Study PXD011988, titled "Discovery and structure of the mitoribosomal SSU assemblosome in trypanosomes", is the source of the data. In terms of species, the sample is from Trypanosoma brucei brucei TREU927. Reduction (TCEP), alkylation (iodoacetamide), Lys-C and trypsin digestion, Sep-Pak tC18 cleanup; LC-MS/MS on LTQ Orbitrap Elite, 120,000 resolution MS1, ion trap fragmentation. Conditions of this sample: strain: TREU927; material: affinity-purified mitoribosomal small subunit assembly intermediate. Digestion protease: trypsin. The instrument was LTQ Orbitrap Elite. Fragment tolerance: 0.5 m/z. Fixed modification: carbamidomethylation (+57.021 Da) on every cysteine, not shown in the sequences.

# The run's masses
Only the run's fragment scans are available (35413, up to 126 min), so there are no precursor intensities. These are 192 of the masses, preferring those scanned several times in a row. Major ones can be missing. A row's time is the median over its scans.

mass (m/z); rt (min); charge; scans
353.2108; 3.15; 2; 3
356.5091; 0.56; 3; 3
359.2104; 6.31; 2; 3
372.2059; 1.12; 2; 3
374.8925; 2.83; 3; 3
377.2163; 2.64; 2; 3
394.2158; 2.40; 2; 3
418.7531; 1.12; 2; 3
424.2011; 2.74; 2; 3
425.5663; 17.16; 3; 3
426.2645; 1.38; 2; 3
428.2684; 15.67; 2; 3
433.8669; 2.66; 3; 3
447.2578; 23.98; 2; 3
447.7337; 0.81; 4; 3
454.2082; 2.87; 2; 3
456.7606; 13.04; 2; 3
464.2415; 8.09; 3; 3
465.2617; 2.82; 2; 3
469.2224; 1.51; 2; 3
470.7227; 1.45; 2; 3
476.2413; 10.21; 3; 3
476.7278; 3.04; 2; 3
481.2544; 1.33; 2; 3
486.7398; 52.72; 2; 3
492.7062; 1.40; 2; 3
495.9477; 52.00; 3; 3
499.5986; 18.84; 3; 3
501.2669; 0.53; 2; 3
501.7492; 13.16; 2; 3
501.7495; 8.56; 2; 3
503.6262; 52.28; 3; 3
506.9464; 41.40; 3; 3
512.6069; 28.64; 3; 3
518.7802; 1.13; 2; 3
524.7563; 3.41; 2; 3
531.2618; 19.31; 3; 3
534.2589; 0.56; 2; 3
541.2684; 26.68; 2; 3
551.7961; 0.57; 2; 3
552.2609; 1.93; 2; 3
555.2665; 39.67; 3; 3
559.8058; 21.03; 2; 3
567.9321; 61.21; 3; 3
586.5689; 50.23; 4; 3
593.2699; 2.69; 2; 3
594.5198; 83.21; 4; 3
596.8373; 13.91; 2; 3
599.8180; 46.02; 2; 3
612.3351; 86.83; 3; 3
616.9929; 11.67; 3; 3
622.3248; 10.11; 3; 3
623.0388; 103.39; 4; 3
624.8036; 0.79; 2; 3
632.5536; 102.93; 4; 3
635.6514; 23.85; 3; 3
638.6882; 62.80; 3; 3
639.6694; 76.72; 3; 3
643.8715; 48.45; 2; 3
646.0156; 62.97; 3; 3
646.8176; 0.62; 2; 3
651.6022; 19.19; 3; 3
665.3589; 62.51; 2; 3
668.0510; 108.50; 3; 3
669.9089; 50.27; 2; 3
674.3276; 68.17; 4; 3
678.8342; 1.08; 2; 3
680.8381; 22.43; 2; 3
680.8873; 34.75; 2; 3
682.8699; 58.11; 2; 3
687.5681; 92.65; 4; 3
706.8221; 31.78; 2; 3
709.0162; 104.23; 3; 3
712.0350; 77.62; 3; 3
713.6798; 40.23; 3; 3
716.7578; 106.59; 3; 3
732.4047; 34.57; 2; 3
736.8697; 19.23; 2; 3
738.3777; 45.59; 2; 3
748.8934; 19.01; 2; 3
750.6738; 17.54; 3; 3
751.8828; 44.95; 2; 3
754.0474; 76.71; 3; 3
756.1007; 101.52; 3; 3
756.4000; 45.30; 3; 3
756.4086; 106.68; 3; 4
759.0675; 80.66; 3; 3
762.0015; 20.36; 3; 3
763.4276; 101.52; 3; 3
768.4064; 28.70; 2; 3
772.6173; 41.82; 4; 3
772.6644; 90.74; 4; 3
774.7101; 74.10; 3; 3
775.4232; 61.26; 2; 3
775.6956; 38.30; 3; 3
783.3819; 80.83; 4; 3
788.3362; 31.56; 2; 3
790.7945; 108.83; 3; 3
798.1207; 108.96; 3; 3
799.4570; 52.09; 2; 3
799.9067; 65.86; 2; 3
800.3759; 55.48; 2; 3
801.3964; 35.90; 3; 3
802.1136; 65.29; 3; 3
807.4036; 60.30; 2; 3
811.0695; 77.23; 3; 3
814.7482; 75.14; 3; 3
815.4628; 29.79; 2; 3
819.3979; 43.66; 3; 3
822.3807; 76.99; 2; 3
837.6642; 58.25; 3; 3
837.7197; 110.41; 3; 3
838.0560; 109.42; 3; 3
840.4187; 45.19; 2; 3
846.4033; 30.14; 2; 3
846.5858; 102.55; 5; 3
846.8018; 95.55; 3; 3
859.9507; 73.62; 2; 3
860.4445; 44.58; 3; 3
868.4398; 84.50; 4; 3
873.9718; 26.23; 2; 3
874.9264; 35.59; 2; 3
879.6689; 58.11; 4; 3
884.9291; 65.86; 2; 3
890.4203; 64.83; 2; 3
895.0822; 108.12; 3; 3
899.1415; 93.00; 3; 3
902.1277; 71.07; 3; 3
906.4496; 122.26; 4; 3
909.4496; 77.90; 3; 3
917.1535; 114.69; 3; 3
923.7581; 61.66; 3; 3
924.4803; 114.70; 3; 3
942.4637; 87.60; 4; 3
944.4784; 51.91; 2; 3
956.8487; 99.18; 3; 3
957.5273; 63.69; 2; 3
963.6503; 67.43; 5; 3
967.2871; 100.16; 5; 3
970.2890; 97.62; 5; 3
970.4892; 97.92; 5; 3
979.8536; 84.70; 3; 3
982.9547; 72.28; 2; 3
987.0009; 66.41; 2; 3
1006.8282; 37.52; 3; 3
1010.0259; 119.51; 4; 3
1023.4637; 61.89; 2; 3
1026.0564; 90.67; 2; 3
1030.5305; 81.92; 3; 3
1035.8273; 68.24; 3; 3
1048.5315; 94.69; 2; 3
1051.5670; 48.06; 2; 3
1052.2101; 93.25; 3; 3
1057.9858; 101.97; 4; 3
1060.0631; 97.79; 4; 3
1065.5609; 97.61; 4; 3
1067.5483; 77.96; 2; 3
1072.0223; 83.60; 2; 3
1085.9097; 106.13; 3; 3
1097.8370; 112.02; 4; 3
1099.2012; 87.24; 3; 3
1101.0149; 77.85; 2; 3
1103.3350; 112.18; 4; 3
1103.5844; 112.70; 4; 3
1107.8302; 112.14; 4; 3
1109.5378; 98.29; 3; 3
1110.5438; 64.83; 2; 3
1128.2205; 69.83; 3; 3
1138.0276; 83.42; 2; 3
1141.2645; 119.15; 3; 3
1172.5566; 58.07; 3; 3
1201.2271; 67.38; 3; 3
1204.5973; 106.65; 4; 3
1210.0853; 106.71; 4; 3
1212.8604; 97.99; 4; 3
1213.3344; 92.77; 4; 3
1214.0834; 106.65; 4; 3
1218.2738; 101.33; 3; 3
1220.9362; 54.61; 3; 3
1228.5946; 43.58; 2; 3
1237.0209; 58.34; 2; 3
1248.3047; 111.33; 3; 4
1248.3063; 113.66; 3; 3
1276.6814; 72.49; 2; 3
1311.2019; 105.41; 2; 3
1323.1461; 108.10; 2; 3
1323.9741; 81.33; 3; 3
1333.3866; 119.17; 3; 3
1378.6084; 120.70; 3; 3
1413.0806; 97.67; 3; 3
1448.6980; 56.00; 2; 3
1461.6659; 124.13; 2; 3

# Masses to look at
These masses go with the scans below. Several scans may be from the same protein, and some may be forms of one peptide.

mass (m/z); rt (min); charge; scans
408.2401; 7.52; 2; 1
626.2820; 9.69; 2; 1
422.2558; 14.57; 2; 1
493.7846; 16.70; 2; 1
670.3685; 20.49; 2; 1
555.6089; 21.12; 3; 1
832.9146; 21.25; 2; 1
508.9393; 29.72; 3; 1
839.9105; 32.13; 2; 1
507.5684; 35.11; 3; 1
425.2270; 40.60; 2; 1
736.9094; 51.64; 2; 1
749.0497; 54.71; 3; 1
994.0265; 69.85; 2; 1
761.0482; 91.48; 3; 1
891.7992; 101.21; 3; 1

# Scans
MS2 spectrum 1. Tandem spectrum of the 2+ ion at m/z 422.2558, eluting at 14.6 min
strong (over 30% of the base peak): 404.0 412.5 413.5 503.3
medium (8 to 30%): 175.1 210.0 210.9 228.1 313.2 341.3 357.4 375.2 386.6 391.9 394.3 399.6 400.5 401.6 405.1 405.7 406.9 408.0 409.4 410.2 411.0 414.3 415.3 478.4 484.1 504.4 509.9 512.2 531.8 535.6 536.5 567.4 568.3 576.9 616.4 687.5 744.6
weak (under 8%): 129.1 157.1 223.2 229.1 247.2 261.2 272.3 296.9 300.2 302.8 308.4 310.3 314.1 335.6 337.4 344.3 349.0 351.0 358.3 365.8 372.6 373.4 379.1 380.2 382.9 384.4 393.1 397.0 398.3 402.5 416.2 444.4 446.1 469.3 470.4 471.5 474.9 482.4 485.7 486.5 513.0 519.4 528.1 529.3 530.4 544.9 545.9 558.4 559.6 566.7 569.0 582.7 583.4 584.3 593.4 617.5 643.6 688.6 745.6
Marked peaks: y1 (175.1) | y3 (375.2) | y4 (503.3) | y5 (616.4) | y6 (687.5) | y7 (744.6) | b3 (228.1) | b4 (341.3) | b5 (469.3) | a2 (129.1) | p-H2O^2 (413.5) | y4 M+1 (504.4) | y5 M+1 (617.5) | y6 M+1 (688.6)
Possible peptides: {"VGALQSLR": "98%"}

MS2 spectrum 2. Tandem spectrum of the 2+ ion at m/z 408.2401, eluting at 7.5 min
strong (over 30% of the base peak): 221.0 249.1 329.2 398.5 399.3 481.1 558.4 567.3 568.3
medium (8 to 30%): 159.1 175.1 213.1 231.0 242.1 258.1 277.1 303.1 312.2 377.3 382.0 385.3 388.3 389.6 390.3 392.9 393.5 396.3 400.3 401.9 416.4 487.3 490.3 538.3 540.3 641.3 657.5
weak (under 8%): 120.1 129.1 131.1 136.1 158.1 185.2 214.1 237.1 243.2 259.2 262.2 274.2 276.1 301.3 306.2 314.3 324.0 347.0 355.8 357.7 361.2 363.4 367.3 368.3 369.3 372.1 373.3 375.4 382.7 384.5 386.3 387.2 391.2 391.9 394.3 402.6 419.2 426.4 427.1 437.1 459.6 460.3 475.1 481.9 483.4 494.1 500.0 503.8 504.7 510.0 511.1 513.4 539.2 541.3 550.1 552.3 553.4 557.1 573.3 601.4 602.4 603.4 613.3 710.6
Marked peaks: y1 (175.1) | y2 (303.1) | y3 (416.4) | y4 (487.3) | y5 (558.4) | y6 (657.5) | b2 (159.1) | b3 (258.1) | b4 (329.2) | b7 (641.3) | y1-NH3 (158.1) | a2 (131.1) | p-H2O^2 (399.3)
Possible peptides: {"SAVAALQR": "99%"}

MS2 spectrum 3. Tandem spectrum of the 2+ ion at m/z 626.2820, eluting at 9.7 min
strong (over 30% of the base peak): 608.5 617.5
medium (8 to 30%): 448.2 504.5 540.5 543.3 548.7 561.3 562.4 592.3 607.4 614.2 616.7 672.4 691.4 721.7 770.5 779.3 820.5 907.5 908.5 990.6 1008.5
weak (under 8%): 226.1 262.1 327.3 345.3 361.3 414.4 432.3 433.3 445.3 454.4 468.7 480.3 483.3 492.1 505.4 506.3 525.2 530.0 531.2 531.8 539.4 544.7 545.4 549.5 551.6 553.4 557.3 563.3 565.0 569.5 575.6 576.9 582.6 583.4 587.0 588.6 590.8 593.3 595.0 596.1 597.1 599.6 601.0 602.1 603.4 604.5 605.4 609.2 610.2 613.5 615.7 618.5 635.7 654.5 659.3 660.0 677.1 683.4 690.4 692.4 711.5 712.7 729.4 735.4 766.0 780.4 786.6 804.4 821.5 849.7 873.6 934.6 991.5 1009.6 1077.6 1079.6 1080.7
Marked peaks: y2 (361.3) | y3 (448.2) | y5 (562.4) | y6 (691.4) | y7 (820.5) | y8 (907.5) | y9 (1008.5) | y10 (1079.6) | y10^2 (540.5) | b4 (345.3) | b5 (432.3) | b6 (561.3) | b7 (690.4) | b9 (804.4) | b4-H2O (327.3) | b5-H2O (414.4) | b6-H2O (543.3) | b7-H2O (672.4) | b8-H2O (729.4) | p-H2O^2 (617.5) | y5 M+1 (563.3) | y6 M+1 (692.4) | y7 M+1 (821.5) | y8 M+1 (908.5) | y9 M+1 (1009.6) | y10 M+1 (1080.7)
Possible peptides: {"ATATSEEGGSWR": "99%"}

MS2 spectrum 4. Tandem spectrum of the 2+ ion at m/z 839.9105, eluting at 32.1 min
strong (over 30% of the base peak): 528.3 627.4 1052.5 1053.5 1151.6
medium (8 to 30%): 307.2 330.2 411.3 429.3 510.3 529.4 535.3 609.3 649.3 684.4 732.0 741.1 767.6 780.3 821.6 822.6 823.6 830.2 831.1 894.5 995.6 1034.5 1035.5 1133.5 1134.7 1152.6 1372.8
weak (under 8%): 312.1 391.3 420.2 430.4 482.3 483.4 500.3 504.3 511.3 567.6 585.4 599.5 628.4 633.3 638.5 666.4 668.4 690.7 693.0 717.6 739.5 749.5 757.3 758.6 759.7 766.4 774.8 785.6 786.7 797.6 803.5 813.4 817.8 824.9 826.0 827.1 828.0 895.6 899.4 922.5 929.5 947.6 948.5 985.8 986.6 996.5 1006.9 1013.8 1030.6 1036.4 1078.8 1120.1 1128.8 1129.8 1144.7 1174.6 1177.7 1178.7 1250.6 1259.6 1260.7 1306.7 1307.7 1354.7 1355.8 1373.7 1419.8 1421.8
Marked peaks: y2 (307.2) | y3 (420.2) | y4 (535.3) | y5 (649.3) | y6 (780.3) | y7 (894.5) | y8 (995.6) | y9 (1052.5) | y10 (1151.6) | y11 (1250.6) | y13^2 (741.1) | b4 (429.3) | b5 (528.3) | b6 (627.4) | b7 (684.4) | b8 (785.6) | b10 (1030.6) | b11 (1144.7) | b12 (1259.6) | b13 (1372.8) | y9-H2O (1034.5) | y10-H2O (1133.5) | y13-H2O^2 (732.0) | b4-H2O (411.3) | b5-H2O (510.3) | b6-H2O (609.3) | b7-H2O (666.4) | b13-H2O (1354.7) | b13-NH3 (1355.8) | a5 (500.3) | b4 M+1 (430.4) | b5 M+1 (529.4) | b6 M+1 (628.4) | b8 M+1 (786.7) | y7 M+1 (895.6) | y8 M+1 (996.5) | y9 M+1 (1053.5) | y10-H2O M+1 (1134.7) | y10 M+1 (1152.6) | b12 M+1 (1260.7) | b13 M+1 (1373.7)
Possible peptides: {"VVTEVVGTNMNDICK": "99%"}

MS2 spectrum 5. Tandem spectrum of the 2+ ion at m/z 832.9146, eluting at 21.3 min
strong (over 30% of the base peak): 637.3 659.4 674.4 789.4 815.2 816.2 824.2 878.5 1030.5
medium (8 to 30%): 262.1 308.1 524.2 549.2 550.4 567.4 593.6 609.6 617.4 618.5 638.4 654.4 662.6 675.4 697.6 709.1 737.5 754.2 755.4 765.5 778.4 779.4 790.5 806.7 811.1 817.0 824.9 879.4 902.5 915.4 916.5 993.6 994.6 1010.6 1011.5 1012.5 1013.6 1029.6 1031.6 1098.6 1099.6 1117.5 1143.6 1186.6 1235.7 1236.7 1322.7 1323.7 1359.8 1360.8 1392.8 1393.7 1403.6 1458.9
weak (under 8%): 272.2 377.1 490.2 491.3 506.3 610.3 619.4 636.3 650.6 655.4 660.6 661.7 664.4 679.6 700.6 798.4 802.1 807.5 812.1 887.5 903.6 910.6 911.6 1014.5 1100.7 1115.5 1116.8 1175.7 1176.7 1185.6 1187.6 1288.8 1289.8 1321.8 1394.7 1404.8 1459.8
Marked peaks: y2 (262.1) | y3 (377.1) | y4 (490.2) | y5 (637.3) | y8 (910.6) | y9 (1011.5) | y9^2 (506.3) | y10 (1098.6) | y11 (1235.7) | y11^2 (618.5) | y12 (1322.7) | y13 (1393.7) | y13^2 (697.6) | b3 (272.2) | b6 (567.4) | b7 (654.4) | b12 (1175.7) | b13 (1288.8) | b14 (1403.6) | y9-H2O (993.6) | b6-H2O (549.2) | b7-H2O (636.3) | b11-H2O (1010.6) | p-H2O^2 (824.2) | y5 M+1 (638.4) | b7 M+1 (655.4) | y9-H2O M+1 (994.6) | y11 M+1 (1236.7) | y12 M+1 (1323.7) | y13 M+1 (1394.7) | b14 M+1 (1404.8)
Possible peptides: {"GTLASHSTSSVFLDDK": "90%"}

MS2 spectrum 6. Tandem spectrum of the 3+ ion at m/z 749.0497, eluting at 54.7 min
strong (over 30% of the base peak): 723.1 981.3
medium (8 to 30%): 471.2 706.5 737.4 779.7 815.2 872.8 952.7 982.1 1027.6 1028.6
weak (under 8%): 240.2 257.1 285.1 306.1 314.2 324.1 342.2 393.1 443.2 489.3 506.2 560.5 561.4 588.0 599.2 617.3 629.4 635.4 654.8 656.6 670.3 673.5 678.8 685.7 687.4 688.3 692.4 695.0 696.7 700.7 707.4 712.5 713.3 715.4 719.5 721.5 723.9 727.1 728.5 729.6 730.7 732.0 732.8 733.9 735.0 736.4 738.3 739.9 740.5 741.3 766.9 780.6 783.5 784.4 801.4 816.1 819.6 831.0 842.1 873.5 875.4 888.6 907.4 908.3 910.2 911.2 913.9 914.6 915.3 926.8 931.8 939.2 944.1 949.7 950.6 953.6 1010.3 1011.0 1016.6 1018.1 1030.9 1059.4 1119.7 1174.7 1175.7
Marked peaks: y9^2 (560.5) | y14^2 (815.2) | y15^2 (872.8) | y16^2 (952.7) | y17^2 (981.3) | y19^3 (706.5) | b4 (285.1) | b5-H2O (324.1) | y12^2 or b15^2 (723.1) | y13^2 or b16^2 (779.7)
Possible peptides: {"GAGVGCDALPLDGCTIFPLRR": "90%"}

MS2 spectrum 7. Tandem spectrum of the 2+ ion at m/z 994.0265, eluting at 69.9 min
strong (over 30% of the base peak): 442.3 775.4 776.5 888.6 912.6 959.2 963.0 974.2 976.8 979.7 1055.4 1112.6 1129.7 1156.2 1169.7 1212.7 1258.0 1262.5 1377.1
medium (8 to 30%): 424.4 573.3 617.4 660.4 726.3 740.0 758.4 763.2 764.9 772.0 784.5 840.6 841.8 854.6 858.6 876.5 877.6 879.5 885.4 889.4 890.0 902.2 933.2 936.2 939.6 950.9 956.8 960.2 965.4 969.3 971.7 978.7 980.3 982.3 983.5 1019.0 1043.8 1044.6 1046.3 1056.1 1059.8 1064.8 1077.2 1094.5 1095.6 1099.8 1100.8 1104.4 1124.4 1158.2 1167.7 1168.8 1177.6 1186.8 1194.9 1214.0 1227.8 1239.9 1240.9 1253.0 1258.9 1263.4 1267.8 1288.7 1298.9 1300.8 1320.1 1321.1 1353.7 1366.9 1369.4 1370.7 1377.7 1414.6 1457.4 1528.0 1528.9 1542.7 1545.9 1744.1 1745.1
Marked peaks: none
Possible peptides: unassigned

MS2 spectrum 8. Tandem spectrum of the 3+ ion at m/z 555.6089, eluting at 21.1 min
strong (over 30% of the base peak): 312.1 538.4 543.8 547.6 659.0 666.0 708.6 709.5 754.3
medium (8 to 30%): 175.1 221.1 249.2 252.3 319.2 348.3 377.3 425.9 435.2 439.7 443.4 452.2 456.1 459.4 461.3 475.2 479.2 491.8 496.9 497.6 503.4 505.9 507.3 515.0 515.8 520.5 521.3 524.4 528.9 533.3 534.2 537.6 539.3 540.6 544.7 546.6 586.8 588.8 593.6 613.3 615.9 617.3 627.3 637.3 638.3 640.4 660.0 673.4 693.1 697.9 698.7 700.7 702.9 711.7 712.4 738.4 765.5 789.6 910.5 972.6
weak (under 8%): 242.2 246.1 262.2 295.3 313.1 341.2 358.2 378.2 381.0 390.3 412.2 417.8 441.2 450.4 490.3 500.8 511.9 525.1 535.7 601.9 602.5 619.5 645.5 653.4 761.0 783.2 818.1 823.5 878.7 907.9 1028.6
The same neutral mass as scan 5, in a different charge state and at about the same time. Shared peaks include scan 5's y2, y3, y4, y5 and y8.
Marked peaks: y2 (262.2) | y3 (377.3) | y4 (490.3) | y5 (637.3) | y7 (823.5) | y8 (910.5) | y14^2 (754.3) | b11 (1028.6) | b11^2 (515.0) | y5 M+1 (638.3)
Possible peptides: {"GTLASHSTSSVFLDDK": "90%"}

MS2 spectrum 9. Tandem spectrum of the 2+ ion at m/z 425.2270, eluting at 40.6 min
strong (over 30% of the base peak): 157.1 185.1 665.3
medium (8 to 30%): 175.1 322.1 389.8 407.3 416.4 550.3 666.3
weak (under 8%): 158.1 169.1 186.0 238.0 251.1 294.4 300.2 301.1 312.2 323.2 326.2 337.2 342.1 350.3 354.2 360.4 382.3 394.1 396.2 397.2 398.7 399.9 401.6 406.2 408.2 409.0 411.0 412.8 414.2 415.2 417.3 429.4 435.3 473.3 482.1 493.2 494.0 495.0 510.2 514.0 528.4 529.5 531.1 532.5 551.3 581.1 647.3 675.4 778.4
Marked peaks: y1 (175.1) | y2 (322.1) | y3 (435.3) | y4 (550.3) | y5 (665.3) | y6^2 (389.8) | b2 (185.1) | b3 (300.2) | b4 (415.2) | b5 (528.4) | b4-H2O (397.2) | a2 (157.1) | p-H2O^2 (416.4) | b5 M+1 (529.5) | y4 M+1 (551.3) | y5 M+1 (666.3)
Possible peptides: {"ALDDLFR": "99%"}

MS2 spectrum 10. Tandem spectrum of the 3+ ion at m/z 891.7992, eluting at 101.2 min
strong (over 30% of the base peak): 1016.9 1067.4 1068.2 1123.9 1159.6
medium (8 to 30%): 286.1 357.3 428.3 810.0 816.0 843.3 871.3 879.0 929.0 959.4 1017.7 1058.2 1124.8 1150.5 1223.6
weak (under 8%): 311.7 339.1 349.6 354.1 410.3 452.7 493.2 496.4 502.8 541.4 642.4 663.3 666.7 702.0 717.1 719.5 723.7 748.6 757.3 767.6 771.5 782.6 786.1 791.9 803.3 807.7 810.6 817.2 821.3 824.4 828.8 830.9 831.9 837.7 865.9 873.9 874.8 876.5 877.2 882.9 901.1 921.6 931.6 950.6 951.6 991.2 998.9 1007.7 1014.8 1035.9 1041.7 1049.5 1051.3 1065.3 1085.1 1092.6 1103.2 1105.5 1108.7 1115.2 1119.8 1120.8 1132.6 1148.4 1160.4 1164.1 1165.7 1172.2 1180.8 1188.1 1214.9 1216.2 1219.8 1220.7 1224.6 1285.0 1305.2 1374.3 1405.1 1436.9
Marked peaks: y4 (496.4) | y7 (843.3) | y16^2 (959.4) | y17^2 (1016.9) | y18^2 (1067.4) | y19^2 (1123.9) | y22^2 (1223.6) | y22^3 (816.0) | b3 (286.1) | b4 (357.3) | b5 (428.3) | b6 (541.4) | b7 (642.4) | b8 (757.3) | y18-H2O^2 (1058.2) | y22-H2O^3 (810.0) | y20-H2O^2 or y20-NH3^2 (1150.5)
Possible peptides: {"DLGAALTDEEVVELVYIFEAAHIR": "90%"}

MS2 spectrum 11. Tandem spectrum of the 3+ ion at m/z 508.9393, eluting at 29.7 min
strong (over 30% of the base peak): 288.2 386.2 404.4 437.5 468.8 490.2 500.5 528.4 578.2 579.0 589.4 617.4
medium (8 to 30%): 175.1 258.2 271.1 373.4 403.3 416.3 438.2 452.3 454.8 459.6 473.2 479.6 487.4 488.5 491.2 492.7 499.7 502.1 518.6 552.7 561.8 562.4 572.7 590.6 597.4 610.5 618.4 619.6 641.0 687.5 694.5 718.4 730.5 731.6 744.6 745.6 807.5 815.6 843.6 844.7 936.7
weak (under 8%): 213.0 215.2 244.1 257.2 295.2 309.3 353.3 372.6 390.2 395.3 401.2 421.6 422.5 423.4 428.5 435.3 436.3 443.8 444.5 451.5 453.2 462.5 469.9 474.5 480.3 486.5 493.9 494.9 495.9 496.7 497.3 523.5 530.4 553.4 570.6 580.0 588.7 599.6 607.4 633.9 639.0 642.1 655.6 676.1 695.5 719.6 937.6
Marked peaks: y1 (175.1) | y2 (288.2) | y3 (403.3) | y4 (490.2) | y5 (589.4) | y6 (718.4) | y7^2 (416.3) | b7 (694.5) | b8 (807.5) | b8^2 (404.4) | b9^2 (468.8) | b10^2 (518.6) | b11^2 (561.8) | b12^2 (619.6) | b13^2 (676.1) | y3-NH3 (386.2) | y10-H2O^2 (579.0) | b12-H2O^2 (610.5) | y4 M+1 (491.2) | b7 M+1 (695.5)
Possible peptides: {"VHGGITELEVSDIR": "99%"}

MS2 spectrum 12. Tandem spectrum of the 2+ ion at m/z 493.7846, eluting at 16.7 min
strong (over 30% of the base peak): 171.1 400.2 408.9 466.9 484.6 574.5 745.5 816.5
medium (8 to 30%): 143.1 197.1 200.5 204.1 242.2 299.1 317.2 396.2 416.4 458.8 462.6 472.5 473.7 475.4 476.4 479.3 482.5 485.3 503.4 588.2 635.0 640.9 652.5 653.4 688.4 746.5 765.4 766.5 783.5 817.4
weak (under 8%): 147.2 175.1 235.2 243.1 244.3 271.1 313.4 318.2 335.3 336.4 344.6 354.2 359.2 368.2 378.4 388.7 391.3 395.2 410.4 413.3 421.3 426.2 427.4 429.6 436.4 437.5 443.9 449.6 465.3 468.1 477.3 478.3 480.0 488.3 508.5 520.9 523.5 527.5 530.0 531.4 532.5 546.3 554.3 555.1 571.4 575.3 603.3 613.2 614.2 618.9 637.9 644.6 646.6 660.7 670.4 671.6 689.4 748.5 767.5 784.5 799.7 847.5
Marked peaks: y1 (147.2) | y2 (204.1) | y3 (317.2) | y4 (416.4) | y5 (503.4) | y6 (574.5) | y7 (688.4) | y8 (745.5) | y9 (816.5) | y9^2 (408.9) | b2 (171.1) | b3 (242.2) | b4 (299.1) | b5 (413.3) | b7 (571.4) | b9 (783.5) | b5-H2O (395.2) | b5-NH3 (396.2) | b7-NH3 (554.3) | b8-H2O (652.5) | b8-NH3 (653.4) | b9-H2O (765.4) | b9-NH3 (766.5) | a2 (143.1) | p-H2O^2 (484.6) | y6 M+1 (575.3) | y7 M+1 (689.4) | y8 M+1 (746.5) | b9-NH3 M+1 (767.5) | b9 M+1 (784.5) | y9 M+1 (817.4)
Possible peptides: {"GLAGNASVLGK": "99%"}

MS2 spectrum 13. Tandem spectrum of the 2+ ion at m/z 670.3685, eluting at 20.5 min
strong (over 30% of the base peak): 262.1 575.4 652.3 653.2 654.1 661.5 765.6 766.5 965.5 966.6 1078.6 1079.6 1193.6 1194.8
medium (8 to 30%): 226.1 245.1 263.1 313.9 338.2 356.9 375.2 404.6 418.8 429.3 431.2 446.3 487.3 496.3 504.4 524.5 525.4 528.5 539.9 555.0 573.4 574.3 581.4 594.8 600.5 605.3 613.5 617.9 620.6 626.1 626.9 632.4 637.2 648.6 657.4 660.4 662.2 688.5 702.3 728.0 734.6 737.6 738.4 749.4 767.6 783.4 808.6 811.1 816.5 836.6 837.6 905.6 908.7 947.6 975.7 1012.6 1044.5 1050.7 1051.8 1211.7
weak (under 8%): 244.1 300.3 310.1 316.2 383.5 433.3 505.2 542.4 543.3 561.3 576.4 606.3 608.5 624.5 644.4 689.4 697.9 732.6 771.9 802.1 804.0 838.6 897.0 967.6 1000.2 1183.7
Marked peaks: y2 (262.1) | y3 (375.2) | y4 (504.4) | y5 (575.4) | y6 (688.5) | y8 (816.5) | y10 (1012.6) | y12 (1183.7) | b5 (524.5) | b6 (581.4) | b7 (652.3) | b8 (765.6) | b9 (836.6) | b10 (965.5) | b11 (1078.6) | b12 (1193.6) | y2-H2O (244.1) | y2-NH3 (245.1) | y4-NH3 (487.3) | b3-H2O (310.1) | b10-H2O (947.6) | a3 (300.3) | a5 (496.3) | p-H2O^2 (661.5) | y5 M+1 (576.4) | y6 M+1 (689.4) | b8 M+1 (766.5) | b9 M+1 (837.6) | b10 M+1 (966.6) | b11 M+1 (1079.6) | b12 M+1 (1194.8)
Possible peptides: {"RGNPVGAIAEIDK": "99%"}

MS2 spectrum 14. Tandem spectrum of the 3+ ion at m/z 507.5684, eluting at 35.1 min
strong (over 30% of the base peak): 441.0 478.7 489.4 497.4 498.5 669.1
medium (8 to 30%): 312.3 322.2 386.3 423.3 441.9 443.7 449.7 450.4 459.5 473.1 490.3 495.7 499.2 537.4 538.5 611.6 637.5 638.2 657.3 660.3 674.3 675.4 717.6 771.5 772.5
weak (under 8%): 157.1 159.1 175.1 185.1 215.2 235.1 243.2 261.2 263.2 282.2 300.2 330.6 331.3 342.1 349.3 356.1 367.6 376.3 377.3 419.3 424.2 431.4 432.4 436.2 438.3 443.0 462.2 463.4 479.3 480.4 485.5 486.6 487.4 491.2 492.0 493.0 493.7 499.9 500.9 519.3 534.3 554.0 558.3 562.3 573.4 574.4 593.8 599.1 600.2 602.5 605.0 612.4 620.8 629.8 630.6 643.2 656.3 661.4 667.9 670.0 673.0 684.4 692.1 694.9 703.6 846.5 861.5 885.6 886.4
Marked peaks: y1 (175.1) | y2 (312.3) | y4 (497.4) | y5 (660.3) | y6 (846.5) | y9^2 (611.6) | y10^2 (669.1) | y11^2 (717.6) | y11^3 (478.7) | b2 (185.1) | b3 (300.2) | b7 (861.5) | b11^2 (674.3) | y3-NH3 (423.3) | b6-H2O (657.3) | W immonium (159.1) | y3-NH3 M+1 (424.2) | y5 M+1 (661.4)
Possible peptides: {"SPDFEVWYGQHR": "99%"}

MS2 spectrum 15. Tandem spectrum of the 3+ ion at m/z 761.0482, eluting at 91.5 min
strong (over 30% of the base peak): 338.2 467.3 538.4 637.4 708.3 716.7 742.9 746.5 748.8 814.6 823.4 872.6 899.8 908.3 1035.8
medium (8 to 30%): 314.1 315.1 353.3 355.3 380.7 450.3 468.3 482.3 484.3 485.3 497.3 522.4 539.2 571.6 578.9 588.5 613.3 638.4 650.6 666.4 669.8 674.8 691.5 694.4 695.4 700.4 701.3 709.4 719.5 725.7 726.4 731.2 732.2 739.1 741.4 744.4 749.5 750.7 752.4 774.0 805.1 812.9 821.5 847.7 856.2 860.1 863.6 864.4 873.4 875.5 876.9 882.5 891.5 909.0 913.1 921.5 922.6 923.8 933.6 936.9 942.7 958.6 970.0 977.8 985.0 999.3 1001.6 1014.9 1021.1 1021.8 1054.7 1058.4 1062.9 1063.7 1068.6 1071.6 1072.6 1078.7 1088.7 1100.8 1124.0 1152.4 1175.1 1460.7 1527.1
Marked peaks: y2 (338.2) | y3 (467.3) | y4 (538.4) | y5 (637.4) | y6 (708.3) | y7 (821.5) | y14^2 (856.2) | y15^2 (899.8) | b5 (484.3) | b6 (571.6) | b10 (1071.6) | b12^2 (666.4) | b13 (1460.7) | b13^2 (731.2) | b16^2 (872.6) | b17^2 (908.3) | y3-NH3 (450.3) | y6-NH3 (691.5) | y8-NH3 (933.6) | y3 M+1 (468.3) | y4 M+1 (539.2) | y5 M+1 (638.4) | y6 M+1 (709.4) | b10 M+1 (1072.6)
Possible peptides: {"VLEAASPGCWLFELAVAEYR": "99%"}

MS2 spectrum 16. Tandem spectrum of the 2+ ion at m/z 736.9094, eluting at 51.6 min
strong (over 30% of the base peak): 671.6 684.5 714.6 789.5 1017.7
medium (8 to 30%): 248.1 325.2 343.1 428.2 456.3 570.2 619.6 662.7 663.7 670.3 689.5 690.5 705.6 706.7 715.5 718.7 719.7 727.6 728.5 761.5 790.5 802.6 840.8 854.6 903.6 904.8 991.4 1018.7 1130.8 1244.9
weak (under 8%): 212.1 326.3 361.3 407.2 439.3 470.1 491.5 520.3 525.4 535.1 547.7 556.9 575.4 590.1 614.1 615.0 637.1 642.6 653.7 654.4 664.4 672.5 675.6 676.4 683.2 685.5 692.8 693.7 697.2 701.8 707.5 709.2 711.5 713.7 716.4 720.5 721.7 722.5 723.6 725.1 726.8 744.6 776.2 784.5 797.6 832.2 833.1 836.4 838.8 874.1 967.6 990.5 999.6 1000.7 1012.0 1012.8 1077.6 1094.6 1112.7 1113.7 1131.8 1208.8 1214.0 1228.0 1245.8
Marked peaks: y2 (248.1) | y3 (361.3) | y5 (575.4) | y6 (689.5) | y7 (802.6) | y8 (903.6) | y9 (1017.7) | y10 (1130.8) | y11 (1244.9) | y12^2 (671.6) | b3 (343.1) | b4 (456.3) | b5 (570.2) | b7 (784.5) | b9 (999.6) | b3-H2O (325.2) | b4-NH3 (439.3) | b6-NH3 (654.4) | b10-H2O (1094.6) | a4 (428.2) | y8 M+1 (904.8) | y9 M+1 (1018.7) | y10 M+1 (1131.8) | y11 M+1 (1245.8)
Possible peptides: {"MPNINTINTLITK": "99%"}

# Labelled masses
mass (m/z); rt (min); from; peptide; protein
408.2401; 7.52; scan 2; SAVAALQR; 30M24.105
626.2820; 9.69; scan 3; ATATSEEGGSWR; 30M24.105
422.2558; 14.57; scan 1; VGALQSLR; 30M24.105
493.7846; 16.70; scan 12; GLAGNASVLGK; Tb03.25B21.124
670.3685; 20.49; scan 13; RGNPVGAIAEIDK; Tb03.25B21.124
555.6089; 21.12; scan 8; GTLASHSTSSVFLDDK; Tb03.25B21.124
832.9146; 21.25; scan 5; GTLASHSTSSVFLDDK; Tb03.25B21.124
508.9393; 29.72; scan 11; VHGGITELEVSDIR; Tb03.25B21.124
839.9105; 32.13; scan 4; VVTEVVGTNMNDICK; 30M24.105
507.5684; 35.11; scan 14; SPDFEVWYGQHR; Nuclear transmembrane protein (Q38BN5)
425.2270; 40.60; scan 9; ALDDLFR; Nuclear transmembrane protein (Q38BN5)
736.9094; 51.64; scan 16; MPNINTINTLITK; Tb03.25B21.124
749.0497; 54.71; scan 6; GAGVGCDALPLDGCTIFPLRR; 30M24.105
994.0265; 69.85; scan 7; unassigned; -
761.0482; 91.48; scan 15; VLEAASPGCWLFELAVAEYR; Tb03.25B21.124
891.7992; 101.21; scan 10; DLGAALTDEEVVELVYIFEAAHIR; Tb03.25B21.124

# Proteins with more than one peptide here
- Scans 1, 2, 3, 4 and 6: 5 peptides of RanBP2-type domain-containing protein (30M24.105, Q586T3). These scans cover residues 115-126, 337-344, 818-838, 1219-1226 and 1380-1394 of its 1424 residues.
- Scans 5, 8, 10, 11, 12, 13, 15 and 16: 7 peptides of Uncharacterized protein (Tb03.25B21.124, Q57XJ6). These scans cover residues 40-52, 57-67, 74-86, 121-134, 143-162, 252-275 and 301-316 of its 483 residues.
- Scans 9 and 14: 2 peptides of Nuclear transmembrane protein (Tb10.70.3750, Q38BN5). These scans cover residues 115-133 of its 284 residues.